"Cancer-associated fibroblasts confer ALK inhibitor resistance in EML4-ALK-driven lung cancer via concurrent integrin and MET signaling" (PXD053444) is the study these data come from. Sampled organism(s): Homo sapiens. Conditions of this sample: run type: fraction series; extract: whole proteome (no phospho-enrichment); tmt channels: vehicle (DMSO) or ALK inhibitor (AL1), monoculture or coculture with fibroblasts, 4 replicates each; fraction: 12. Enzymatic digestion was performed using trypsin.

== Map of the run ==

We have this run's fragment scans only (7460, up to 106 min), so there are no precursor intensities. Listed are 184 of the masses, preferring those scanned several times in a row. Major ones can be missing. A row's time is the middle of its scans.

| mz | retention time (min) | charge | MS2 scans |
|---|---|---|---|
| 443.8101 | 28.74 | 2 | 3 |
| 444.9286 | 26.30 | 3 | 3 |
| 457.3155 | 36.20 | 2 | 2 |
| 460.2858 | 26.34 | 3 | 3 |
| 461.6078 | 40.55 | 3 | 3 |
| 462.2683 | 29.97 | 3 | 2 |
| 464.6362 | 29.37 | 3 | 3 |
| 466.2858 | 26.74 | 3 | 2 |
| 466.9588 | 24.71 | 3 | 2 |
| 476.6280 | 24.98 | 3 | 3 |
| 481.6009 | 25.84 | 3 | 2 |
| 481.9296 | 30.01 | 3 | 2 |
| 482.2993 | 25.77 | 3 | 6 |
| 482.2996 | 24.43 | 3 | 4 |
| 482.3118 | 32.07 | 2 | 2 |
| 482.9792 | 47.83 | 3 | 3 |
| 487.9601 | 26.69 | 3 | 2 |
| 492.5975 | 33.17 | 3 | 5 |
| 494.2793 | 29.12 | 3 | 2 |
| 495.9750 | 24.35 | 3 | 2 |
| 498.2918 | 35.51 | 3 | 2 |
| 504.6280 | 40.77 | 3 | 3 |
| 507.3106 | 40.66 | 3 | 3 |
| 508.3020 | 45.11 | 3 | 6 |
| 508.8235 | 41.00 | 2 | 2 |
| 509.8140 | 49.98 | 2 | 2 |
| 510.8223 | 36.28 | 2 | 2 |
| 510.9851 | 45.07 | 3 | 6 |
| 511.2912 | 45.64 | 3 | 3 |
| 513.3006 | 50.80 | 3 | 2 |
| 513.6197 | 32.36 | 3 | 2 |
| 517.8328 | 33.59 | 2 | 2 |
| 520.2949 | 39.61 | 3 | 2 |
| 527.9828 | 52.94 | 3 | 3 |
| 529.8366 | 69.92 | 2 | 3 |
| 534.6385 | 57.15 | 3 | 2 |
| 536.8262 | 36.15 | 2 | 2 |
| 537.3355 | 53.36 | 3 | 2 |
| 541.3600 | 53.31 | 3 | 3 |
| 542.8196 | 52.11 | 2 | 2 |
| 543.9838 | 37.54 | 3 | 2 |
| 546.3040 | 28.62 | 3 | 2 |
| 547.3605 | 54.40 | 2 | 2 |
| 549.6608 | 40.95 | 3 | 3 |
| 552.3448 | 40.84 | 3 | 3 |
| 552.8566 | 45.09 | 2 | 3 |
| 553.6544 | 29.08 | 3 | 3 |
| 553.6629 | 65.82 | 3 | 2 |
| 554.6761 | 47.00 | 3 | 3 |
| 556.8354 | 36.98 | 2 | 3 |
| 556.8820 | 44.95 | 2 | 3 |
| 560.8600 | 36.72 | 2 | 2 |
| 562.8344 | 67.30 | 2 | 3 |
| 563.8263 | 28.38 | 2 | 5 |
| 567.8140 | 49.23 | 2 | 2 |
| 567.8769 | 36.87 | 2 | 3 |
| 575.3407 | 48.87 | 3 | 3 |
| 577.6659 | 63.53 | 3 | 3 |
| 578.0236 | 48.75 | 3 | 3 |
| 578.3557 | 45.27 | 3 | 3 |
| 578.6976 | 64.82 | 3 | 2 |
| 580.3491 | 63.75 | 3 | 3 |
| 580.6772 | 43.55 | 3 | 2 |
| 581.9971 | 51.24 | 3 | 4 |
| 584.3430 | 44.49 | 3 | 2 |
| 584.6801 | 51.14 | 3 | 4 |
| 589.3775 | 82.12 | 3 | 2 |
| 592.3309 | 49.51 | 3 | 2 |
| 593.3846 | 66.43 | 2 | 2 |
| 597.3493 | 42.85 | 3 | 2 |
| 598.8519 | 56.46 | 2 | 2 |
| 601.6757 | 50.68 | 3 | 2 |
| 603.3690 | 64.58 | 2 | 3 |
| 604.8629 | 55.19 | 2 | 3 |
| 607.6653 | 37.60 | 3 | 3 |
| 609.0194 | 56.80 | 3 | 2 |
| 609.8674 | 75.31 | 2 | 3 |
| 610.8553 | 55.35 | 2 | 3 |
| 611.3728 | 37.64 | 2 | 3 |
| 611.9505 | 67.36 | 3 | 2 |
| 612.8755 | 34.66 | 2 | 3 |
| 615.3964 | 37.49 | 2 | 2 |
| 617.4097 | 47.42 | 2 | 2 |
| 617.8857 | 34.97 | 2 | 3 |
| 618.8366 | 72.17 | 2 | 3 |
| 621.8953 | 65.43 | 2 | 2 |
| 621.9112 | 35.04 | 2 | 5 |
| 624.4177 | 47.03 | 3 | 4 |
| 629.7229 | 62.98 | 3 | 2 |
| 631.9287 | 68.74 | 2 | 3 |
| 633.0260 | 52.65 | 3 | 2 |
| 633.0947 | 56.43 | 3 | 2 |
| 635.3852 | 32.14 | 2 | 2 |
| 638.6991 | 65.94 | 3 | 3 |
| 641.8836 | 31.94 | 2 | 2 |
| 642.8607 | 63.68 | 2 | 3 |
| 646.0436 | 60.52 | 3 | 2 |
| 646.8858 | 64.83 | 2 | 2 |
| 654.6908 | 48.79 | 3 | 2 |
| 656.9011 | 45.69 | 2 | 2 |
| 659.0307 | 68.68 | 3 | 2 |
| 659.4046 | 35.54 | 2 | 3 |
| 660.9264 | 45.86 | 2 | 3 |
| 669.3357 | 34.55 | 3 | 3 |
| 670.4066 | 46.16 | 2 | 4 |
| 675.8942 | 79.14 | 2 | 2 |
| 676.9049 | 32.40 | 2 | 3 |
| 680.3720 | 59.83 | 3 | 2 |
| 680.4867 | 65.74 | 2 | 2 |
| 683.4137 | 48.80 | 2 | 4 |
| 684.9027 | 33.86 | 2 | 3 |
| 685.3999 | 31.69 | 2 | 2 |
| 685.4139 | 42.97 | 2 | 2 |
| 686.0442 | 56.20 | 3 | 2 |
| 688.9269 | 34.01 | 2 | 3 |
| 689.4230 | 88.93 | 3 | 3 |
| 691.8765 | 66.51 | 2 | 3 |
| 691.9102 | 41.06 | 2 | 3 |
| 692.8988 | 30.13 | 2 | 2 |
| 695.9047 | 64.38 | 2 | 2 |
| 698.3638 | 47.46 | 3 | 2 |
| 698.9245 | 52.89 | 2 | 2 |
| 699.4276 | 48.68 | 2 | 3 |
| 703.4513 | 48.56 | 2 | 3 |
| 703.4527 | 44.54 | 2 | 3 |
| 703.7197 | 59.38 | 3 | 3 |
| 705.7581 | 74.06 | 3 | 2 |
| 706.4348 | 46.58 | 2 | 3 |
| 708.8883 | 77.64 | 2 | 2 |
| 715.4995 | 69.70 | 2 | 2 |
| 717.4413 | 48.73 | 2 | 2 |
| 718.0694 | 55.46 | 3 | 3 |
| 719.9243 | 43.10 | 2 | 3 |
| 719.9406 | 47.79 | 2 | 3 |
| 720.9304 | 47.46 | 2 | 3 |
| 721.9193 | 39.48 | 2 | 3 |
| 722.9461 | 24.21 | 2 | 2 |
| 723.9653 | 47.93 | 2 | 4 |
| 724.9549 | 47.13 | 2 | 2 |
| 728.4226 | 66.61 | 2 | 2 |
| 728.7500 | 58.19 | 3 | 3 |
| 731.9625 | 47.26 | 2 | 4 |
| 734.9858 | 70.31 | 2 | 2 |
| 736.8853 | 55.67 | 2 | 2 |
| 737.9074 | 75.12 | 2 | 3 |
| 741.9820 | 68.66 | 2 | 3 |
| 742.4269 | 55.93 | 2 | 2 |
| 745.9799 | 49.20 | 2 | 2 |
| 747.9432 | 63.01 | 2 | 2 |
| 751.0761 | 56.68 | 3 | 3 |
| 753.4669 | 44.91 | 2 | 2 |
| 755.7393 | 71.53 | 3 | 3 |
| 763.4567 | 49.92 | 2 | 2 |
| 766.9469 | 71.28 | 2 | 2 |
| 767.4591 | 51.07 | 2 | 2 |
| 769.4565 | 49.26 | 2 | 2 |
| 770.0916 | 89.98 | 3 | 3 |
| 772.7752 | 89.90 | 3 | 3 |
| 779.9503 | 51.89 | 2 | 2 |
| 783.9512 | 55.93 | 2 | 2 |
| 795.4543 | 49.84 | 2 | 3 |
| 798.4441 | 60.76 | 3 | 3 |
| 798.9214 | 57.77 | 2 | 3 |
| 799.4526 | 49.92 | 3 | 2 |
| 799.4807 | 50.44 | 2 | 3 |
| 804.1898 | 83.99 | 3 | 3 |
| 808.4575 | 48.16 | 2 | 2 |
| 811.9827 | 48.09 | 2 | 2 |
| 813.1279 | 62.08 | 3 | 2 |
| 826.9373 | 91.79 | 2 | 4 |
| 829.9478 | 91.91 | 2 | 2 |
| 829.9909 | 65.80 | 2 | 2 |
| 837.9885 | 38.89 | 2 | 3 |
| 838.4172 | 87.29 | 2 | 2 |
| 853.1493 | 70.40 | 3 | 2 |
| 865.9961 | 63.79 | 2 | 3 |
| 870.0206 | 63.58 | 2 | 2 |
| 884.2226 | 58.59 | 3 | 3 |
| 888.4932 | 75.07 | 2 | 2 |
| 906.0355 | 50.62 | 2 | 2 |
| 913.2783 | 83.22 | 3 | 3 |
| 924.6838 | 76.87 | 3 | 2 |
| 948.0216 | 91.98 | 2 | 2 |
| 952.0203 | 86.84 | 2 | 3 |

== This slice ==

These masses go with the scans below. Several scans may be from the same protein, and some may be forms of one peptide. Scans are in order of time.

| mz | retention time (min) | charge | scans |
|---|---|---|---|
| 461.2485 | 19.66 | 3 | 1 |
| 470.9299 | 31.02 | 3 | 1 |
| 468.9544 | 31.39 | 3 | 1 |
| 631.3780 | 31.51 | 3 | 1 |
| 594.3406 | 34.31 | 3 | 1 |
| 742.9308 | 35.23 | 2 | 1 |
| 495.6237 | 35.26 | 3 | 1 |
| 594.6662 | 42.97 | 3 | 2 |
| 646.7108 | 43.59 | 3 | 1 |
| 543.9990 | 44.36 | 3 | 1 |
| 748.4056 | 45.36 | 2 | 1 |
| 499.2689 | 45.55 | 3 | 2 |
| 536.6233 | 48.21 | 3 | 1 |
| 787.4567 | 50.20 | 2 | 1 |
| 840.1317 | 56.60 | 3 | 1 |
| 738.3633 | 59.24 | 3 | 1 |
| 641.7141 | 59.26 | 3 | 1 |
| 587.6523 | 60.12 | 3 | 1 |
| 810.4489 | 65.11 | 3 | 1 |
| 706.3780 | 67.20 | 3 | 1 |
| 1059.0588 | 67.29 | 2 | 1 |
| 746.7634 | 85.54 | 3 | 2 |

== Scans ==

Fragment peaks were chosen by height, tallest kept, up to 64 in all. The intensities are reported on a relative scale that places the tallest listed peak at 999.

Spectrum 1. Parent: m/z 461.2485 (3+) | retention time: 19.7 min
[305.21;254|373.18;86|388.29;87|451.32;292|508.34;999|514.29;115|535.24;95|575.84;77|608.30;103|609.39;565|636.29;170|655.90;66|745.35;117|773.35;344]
Fragment matches:
mz,ion
508.34,y2
609.39,y3
773.35,b6
451.32,y1
305.21,whole tag
636.29,b5
745.35,a6
608.30,a5
535.24,b4
575.84,y7^2+
What it could be:
#1 C[+57.0215]AFRTHTGK[+304.2071] 99%
From: Fascin (FSCN1, Q16658)

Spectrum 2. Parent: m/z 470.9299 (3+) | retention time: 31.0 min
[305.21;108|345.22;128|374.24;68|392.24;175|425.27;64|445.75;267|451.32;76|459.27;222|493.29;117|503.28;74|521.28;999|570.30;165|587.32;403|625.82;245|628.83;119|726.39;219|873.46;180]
Fragment matches:
mz,ion
521.28,b2
587.32,y5
445.75,y7^2+
459.27,y4
726.39,y6-NH3
873.46,y7-NH3
392.24,b1
570.30,y5-NH3
345.22,y3
493.29,a2
305.21,whole tag
503.28,b2-H2O
What it could be:
#1 [+304.2071]-SEFRQNLGR 99%
From: AP-2 complex subunit alpha-1 (AP2A1, O95782) (or a close relative)

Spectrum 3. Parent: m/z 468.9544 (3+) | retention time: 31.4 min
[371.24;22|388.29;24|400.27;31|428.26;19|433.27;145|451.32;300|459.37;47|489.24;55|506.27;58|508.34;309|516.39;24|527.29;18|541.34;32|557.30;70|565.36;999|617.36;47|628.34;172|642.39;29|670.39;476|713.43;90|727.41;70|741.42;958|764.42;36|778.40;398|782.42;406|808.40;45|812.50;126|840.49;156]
Fragment matches:
mz,ion
565.36,y3
741.42,b7
670.39,b6
508.34,y2
451.32,y1
840.49,b8
812.50,a8
713.43,a7
541.34,b5
400.27,a4
642.39,a6
371.24,b3
428.26,b4
What it could be:
#1 ITRGIEAVGGK[+304.2071] 99%
From: Cytochrome b-c1 complex subunit 2, mitochondrial (UQCRC2, P22695)

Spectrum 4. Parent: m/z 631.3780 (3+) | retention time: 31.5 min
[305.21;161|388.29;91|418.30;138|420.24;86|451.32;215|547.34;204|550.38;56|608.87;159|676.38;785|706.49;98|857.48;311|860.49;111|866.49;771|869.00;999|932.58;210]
Fragment matches:
mz,ion
676.38,b3
451.32,y1
932.58,y5
547.34,b2
305.21,whole tag
608.87,y7^2+
418.30,b1
706.49,y3
What it could be:
#1 [+304.2071]-LEEQRPERVK[+304.2071] 99%
From: Translationally-controlled tumor protein (TPT1, P13693) (or a close relative)

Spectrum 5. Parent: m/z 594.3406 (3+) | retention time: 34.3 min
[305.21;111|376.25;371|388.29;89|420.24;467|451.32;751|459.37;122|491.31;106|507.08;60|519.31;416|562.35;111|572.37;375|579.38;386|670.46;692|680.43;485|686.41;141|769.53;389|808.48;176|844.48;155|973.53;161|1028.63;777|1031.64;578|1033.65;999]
Fragment matches:
mz,ion
451.32,y1
680.43,y3
579.38,y2
572.37,b3
376.25,b1
808.48,y4
973.53,b7
844.48,b6
686.41,b4
562.35,y2-NH3
305.21,whole tag
What it could be:
#1 [+304.2071]-APVNGTEQTQK[+304.2071] 99%
From: Tight junction protein 1 (TJP1, Q07157)

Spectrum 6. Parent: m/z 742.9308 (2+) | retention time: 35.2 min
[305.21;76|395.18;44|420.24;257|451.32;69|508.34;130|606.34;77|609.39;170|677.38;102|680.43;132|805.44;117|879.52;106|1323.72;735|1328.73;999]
Fragment matches:
mz,ion
420.24,b1
609.39,y3
680.43,y4
508.34,y2
805.44,b5
879.52,y6
677.38,b4
606.34,b3
451.32,y1
What it could be:
#1 [+304.2071]-DVSAQATGK[+304.2071] 99%
From: Alanine--tRNA ligase, cytoplasmic (AARS1, P49588)

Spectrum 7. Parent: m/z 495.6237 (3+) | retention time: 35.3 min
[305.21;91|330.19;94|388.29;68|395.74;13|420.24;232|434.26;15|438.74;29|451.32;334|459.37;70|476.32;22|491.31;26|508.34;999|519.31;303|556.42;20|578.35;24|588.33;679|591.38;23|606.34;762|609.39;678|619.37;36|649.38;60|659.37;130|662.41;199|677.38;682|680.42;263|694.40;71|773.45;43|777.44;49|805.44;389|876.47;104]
Same neutral mass as scan 6, in a different charge state and at about the same time. Shared peaks include that scan's b1, b3, b4, b5, y1, y2, y3 and y4.
Fragment matches:
mz,ion
508.34,y2
606.34,b3
677.38,b4
588.33,b3-H2O
609.39,y3
805.44,b5
451.32,y1
519.31,b2
680.42,y4
420.24,b1
662.41,y4-H2O
659.37,b4-H2O
876.47,b6
305.21,whole tag
649.38,a4
777.44,a5
491.31,a2
578.35,a3
591.38,y3-H2O
395.74,y5-H2O^2+
What it could be:
#1 [+304.2071]-DVSAQATGK[+304.2071] 99%
From: Alanine--tRNA ligase, cytoplasmic (AARS1, P49588)

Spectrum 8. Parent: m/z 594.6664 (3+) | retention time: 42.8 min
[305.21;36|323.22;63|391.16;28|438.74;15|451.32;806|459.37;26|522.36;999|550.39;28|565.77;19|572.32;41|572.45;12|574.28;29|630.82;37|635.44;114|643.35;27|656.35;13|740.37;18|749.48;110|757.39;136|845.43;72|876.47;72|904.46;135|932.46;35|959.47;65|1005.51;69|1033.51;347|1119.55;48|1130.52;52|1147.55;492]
Fragment matches:
mz,ion
522.36,y2
451.32,y1
1147.55,b10
1033.51,b9
757.39,b7
904.46,b8
635.44,y3
749.48,y4
876.47,a8
1005.51,a9
1130.52,b10-NH3
1119.55,a10
572.32,b5
630.82,b11^2+
305.21,whole tag
574.28,b10^2+
391.16,int(NFE)
643.35,b6
565.77,b10-NH3^2+
740.37,b7-NH3
What it could be:
#1 TSNIRANFENLAK[+304.2071] 99%
From: Src substrate cortactin (CTTN, Q14247)

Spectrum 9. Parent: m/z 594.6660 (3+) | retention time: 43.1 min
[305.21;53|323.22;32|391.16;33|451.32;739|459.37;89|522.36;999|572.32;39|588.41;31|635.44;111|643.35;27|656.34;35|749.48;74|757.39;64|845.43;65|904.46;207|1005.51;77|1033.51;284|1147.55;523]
The same precursor as scan 8 and at about the same time. The peaks in common include that scan's b7, b8, b9, b10, y1, y2, y3 and y4.
Fragment matches:
mz,ion
522.36,y2
451.32,y1
1147.55,b10
1033.51,b9
904.46,b8
635.44,y3
1005.51,a9
749.48,y4
757.39,b7
305.21,whole tag
572.32,b5
391.16,int(NFE)
643.35,b6
What it could be:
#1 TSNIRANFENLAK[+304.2071] 99%
From: Src substrate cortactin (CTTN, Q14247)

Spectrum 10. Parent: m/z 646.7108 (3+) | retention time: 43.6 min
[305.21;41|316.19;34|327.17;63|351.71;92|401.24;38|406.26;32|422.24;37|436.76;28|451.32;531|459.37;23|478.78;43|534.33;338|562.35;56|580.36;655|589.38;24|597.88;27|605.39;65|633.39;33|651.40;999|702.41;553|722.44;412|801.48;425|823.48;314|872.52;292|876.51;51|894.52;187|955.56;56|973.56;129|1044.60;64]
Fragment matches:
mz,ion
651.40,y3
580.36,y2
702.41,b4
451.32,y1
801.48,b5
722.44,y4
534.33,b2
823.48,y5
872.52,b6
894.52,y6
973.56,b7
1044.60,b8
562.35,y2-H2O
955.56,b7-H2O
876.51,y6-H2O
305.21,whole tag
633.39,y3-H2O
406.26,b1
What it could be:
#1 [+304.2071]-TQPAVATAATAAEK[+304.2071] 99%
From: Methyl-CpG-binding protein 2 (MECP2, P51608)

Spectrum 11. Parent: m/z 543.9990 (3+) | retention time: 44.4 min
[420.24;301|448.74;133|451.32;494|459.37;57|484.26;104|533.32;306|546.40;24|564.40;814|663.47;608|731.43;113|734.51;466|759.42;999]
Fragment matches:
mz,ion
759.42,b4
564.40,y2
663.47,y3
451.32,y1
734.51,y4
533.32,b2
420.24,b1
448.74,b5^2+
731.43,a4
484.26,b6^2+
What it could be:
#1 [+304.2071]-DLPEHAVLK[+304.2071] 99%
From: Heterogeneous nuclear ribonucleoprotein U (HNRNPU, Q00839)

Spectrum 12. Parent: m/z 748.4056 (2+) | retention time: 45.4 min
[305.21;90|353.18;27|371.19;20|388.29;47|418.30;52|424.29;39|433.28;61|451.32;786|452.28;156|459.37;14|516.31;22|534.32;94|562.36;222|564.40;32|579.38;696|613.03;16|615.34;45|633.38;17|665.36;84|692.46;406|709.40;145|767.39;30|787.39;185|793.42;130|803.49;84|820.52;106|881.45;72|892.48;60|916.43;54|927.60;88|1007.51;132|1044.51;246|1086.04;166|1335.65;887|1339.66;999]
Fragment matches:
mz,ion
451.32,y1
1044.51,y6
562.36,y2-H2O
787.39,b4
452.28,b1
709.40,y3
305.21,whole tag
881.45,y5
916.43,b5
615.34,b2
424.29,a1
What it could be:
#1 [+304.2071]-FYGDEEK[+304.2071] 90%
From: Calreticulin (CALR, P27797)

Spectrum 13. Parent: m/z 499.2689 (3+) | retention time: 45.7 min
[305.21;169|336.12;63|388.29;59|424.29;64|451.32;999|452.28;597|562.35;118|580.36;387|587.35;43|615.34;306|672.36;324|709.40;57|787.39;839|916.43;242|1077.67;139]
The same neutral mass as scan 12, in a different charge state and at about the same time. The peaks in common include that scan's b1, b2, b4, b5, y1 and y3.
Fragment matches:
mz,ion
451.32,y1
787.39,b4
452.28,b1
580.36,y2
672.36,b3
615.34,b2
916.43,b5
305.21,whole tag
562.35,y2-H2O
424.29,a1
336.12,int(YGD)
709.40,y3
587.35,a2
What it could be:
#1 [+304.2071]-FYGDEEK[+304.2071] 99%
From: Calreticulin (CALR, P27797)

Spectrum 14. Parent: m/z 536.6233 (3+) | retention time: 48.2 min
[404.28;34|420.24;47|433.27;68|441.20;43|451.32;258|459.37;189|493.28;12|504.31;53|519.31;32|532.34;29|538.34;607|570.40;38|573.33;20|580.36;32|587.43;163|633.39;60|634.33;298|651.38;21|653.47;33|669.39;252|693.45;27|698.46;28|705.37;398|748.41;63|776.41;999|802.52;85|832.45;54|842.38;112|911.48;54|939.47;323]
Fragment matches:
mz,ion
776.41,b5
705.37,b4
939.47,b6
634.33,b3
451.32,y1
669.39,y3
748.41,a5
832.45,y4
911.48,a6
420.24,b1
519.31,b2
651.38,y3-H2O
What it could be:
#1 [+304.2071]-DVDAAYMSK[+304.2071] 99%
From: Keratin, type II cytoskeletal 7 (KRT7, P08729) (or a close relative)

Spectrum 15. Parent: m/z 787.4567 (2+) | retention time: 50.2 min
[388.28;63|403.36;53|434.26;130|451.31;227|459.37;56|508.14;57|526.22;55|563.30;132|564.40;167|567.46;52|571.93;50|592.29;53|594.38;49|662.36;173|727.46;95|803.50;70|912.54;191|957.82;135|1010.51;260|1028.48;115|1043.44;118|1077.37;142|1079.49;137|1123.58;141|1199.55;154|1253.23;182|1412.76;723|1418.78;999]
Fragment matches:
mz,ion
1010.51,b6
451.31,y1
912.54,y5
662.36,b3
564.40,y2
1123.58,b7
563.30,b2
434.26,b1
727.46,y3
What it could be:
#1 [+304.2071]-EEVGQYLK[+304.2071] 99%
From: Putative peptidyl-tRNA hydrolase PTRHD1 (PTRHD1, Q6GMV3)

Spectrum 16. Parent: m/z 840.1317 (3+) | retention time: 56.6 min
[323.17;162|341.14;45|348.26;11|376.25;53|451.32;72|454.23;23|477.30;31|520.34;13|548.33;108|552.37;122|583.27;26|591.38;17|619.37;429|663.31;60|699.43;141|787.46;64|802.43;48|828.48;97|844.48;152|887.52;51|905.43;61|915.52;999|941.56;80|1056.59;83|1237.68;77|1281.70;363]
Fragment matches:
mz,ion
915.52,b8
619.37,b4
1281.70,y8
323.17,int(PPQ)
844.48,b7
699.43,y3
552.37,y2
548.33,b3
828.48,y4
1056.59,y6
941.56,y5
1237.68,b11
451.32,y1
787.46,b6
663.31,int(PPQPQD)
376.25,b1
887.52,a8
802.43,y11^2+
341.14,int(PQD)
477.30,b2
583.27,int(PQDLE)
454.23,int(PQDL)
591.38,a4
520.34,a3
348.26,a1
What it could be:
#1 [+304.2071]-ATAAPAGAPPQPQDLEFTK[+304.2071] 99%
From: Cytochrome b-c1 complex subunit 2, mitochondrial (UQCRC2, P22695)

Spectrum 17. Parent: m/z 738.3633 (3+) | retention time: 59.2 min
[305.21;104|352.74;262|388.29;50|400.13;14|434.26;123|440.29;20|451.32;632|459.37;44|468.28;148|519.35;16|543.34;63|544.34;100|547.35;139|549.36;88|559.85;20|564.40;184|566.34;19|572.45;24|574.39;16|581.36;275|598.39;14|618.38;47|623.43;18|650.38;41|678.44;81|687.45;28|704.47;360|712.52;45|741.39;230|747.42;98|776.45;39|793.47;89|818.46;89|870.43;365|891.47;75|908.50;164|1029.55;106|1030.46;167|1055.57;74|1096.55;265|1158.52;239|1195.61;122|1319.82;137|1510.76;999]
Fragment matches:
mz,ion
451.32,y1
870.43,b4
581.36,b2
1158.52,b6
741.39,b3
564.40,y2
1030.46,b5
908.50,y5
468.28,b1
305.21,whole tag
793.47,y4
678.44,y3
891.47,y5-NH3
1055.57,y6
776.45,y4-NH3
440.29,a1
What it could be:
#1 [+304.2071]-YLC[+57.0215]EC[+57.0215]QFDDNLK[+304.2071] 99%
From: Remodeling and spacing factor 1 (RSF1, Q96T23)

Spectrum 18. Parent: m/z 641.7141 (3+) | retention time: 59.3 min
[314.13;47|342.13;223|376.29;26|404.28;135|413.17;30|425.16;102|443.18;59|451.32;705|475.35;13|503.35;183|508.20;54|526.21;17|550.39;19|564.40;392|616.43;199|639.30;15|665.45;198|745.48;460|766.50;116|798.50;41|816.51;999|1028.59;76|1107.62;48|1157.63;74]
Fragment matches:
mz,ion
816.51,b5
451.32,y1
745.48,b4
564.40,y2
342.13,int(PDE)
616.43,b3
665.45,y3
503.35,b2
404.28,b1
766.50,y4
1028.59,b7
1157.63,b8
443.18,int(PDET)
1107.62,y7
798.50,b5-H2O
413.17,int(EAPD)
376.29,a1
475.35,a2
What it could be:
#1 [+304.2071]-VVLEAPDETTLK[+304.2071] 99%
From: Putative peptidyl-tRNA hydrolase PTRHD1 (PTRHD1, Q6GMV3)

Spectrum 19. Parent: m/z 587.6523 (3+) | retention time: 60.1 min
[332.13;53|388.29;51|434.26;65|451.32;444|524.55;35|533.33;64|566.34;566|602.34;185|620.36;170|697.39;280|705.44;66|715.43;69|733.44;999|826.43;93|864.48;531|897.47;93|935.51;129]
Fragment matches:
mz,ion
733.44,b4
566.34,y2
864.48,b5
451.32,y1
697.39,y3
602.34,b3-H2O
620.36,b3
935.51,b6
826.43,y4
897.47,y5
715.43,b4-H2O
705.44,a4
434.26,b1
533.33,b2
332.13,int(MAE)
What it could be:
#1 [+304.2071]-EVSLMAEMDK[+304.2071] 99%
From: SPATS2-like protein (SPATS2L, Q9NUQ6)

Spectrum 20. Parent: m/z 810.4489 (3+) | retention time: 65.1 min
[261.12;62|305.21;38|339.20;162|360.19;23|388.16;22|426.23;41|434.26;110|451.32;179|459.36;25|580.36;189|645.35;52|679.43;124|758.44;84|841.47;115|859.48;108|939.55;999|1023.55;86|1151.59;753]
Fragment matches:
mz,ion
939.55,y5
1151.59,b7
580.36,y2
451.32,y1
339.20,int(PQL)
679.43,y3
841.47,b5-H2O
434.26,b1
859.48,b5
758.44,b4
261.12,int(PY)
645.35,b3
426.23,int(PNLT)
360.19,int(PYV)
What it could be:
#1 [+304.2071]-EPNLTYEPQLPYVEK[+304.2071] with an M+1 precursor 99%
From: Tight junction protein 1 (TJP1, Q07157)

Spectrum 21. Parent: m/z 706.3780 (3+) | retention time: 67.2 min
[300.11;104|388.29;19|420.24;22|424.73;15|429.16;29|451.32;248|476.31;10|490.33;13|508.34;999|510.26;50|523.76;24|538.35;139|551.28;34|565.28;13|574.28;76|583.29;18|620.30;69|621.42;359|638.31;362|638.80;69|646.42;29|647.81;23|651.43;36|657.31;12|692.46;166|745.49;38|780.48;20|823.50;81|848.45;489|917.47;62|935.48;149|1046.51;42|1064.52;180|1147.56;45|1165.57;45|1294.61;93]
Fragment matches:
mz,ion
508.34,y2
848.45,b5
638.31,b3
621.42,y3
451.32,y1
1064.52,b7
692.46,y4
935.48,b6
1294.61,b9
823.50,y5
620.30,b3-H2O
917.47,b6-H2O
1147.56,b8-H2O
1165.57,b8
1046.51,b7-H2O
551.28,b2
420.24,b1
490.33,y2-H2O
657.31,int(PLSETE)
What it could be:
#1 [+304.2071]-DMSPLSETEMALGK[+304.2071] 99%
From: Microtubule-associated protein 4 (MAP4, P27816)

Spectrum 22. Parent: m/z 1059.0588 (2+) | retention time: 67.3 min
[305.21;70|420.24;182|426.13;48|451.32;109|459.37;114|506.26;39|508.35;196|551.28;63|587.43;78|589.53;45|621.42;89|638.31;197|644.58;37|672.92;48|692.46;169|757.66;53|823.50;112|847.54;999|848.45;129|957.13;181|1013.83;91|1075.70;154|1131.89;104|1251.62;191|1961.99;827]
The same neutral mass as scan 21, at another charge and at about the same time. Shared peaks include scan 21's b2, b3, b5, y1, y2, y3, y4 and y5.
Fragment matches:
mz,ion
638.31,b3
508.35,y2
420.24,b1
692.46,y4
848.45,b5
823.50,y5
451.32,y1
621.42,y3
305.21,whole tag
551.28,b2
What it could be:
#1 [+304.2071]-DMSPLSETEMALGK[+304.2071] 99%
From: Microtubule-associated protein 4 (MAP4, P27816)

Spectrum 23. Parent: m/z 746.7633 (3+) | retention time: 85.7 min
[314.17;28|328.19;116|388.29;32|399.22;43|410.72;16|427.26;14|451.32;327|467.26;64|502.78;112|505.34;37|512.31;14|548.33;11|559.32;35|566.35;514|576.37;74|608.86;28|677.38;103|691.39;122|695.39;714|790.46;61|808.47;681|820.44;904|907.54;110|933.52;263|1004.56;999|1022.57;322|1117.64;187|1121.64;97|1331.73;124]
Fragment matches:
mz,ion
1004.56,b7
820.44,b5
695.39,y3
808.47,y4
566.35,y2
451.32,y1
1022.57,y6
933.52,b6
1117.64,b8
1331.73,b10
691.39,b4
502.78,y6-H2O^2+
907.54,y5
677.38,y3-H2O
1121.64,y7
576.37,b3
790.46,y4-H2O
399.22,int(ALVD)
505.34,b2
608.86,y8-H2O^2+
314.17,int(ELA)
427.26,int(ELAL)
548.33,y2-H2O
What it could be:
#1 [+304.2071]-SLADELALVDVLEDK[+304.2071] 99%
From: L-lactate dehydrogenase B chain (LDHB, P07195)

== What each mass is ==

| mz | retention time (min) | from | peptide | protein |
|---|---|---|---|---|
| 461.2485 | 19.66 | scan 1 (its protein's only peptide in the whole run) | C[+57.0215]AFRTHTGK[+304.2071] | FSCN1 (rests on one peptide) |
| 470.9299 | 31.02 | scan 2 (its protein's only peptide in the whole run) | [+304.2071]-SEFRQNLGR | AP2A1 (or a close relative) (rests on one peptide) |
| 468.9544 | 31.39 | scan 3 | ITRGIEAVGGK[+304.2071] | UQCRC2 |
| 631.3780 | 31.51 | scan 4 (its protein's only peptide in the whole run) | [+304.2071]-LEEQRPERVK[+304.2071] | TPT1 (or a close relative) (rests on one peptide) |
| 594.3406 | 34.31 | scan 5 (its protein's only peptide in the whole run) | [+304.2071]-APVNGTEQTQK[+304.2071] | TJP1 (rests on one peptide) |
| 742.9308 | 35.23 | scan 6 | [+304.2071]-DVSAQATGK[+304.2071] | AARS1 |
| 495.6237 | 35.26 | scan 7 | [+304.2071]-DVSAQATGK[+304.2071] | AARS1 |
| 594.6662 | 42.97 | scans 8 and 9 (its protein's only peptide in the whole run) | TSNIRANFENLAK[+304.2071] | CTTN (rests on one peptide) |
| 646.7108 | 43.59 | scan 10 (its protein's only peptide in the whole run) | [+304.2071]-TQPAVATAATAAEK[+304.2071] | MECP2 (rests on one peptide) |
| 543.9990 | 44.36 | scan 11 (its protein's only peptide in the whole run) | [+304.2071]-DLPEHAVLK[+304.2071] | HNRNPU (rests on one peptide) |
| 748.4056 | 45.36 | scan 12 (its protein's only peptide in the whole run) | [+304.2071]-FYGDEEK[+304.2071] | CALR (rests on one peptide) |
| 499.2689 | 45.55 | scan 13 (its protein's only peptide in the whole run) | [+304.2071]-FYGDEEK[+304.2071] | CALR (rests on one peptide) |
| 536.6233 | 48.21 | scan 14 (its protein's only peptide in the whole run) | [+304.2071]-DVDAAYMSK[+304.2071] | KRT7 (or a close relative) (rests on one peptide) |
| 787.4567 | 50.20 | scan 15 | [+304.2071]-EEVGQYLK[+304.2071] | PTRHD1 |
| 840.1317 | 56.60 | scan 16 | [+304.2071]-ATAAPAGAPPQPQDLEFTK[+304.2071] | UQCRC2 |
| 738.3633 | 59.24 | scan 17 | [+304.2071]-YLC[+57.0215]EC[+57.0215]QFDDNLK[+304.2071] | RSF1 |
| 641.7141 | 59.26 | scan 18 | [+304.2071]-VVLEAPDETTLK[+304.2071] | PTRHD1 |
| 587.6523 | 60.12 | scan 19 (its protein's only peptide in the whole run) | [+304.2071]-EVSLMAEMDK[+304.2071] | SPATS2L (rests on one peptide) |
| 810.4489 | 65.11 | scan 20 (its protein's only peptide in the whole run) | [+304.2071]-EPNLTYEPQLPYVEK[+304.2071] with an M+1 precursor | TJP1 (rests on one peptide) |
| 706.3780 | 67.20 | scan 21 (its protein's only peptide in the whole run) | [+304.2071]-DMSPLSETEMALGK[+304.2071] | MAP4 (rests on one peptide) |
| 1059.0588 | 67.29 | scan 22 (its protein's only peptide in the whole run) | [+304.2071]-DMSPLSETEMALGK[+304.2071] | MAP4 (rests on one peptide) |
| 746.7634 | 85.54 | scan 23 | [+304.2071]-SLADELALVDVLEDK[+304.2071] | LDHB |

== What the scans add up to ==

- Scans 3 and 16: 2 peptides of Cytochrome b-c1 complex subunit 2, mitochondrial (UQCRC2, P22695). These scans cover residues 24-42 and 99-109 of its 453 residues.
- Scans 5 and 20: 2 peptides of Tight junction protein 1 (TJP1, Q07157). These scans cover residues 1034-1048 and 1508-1518 of its 1748 residues.
- Scans 15 and 18: 2 peptides of Putative peptidyl-tRNA hydrolase PTRHD1 (PTRHD1, Q6GMV3). These scans cover residues 81-92 and 127-134 of its 140 residues.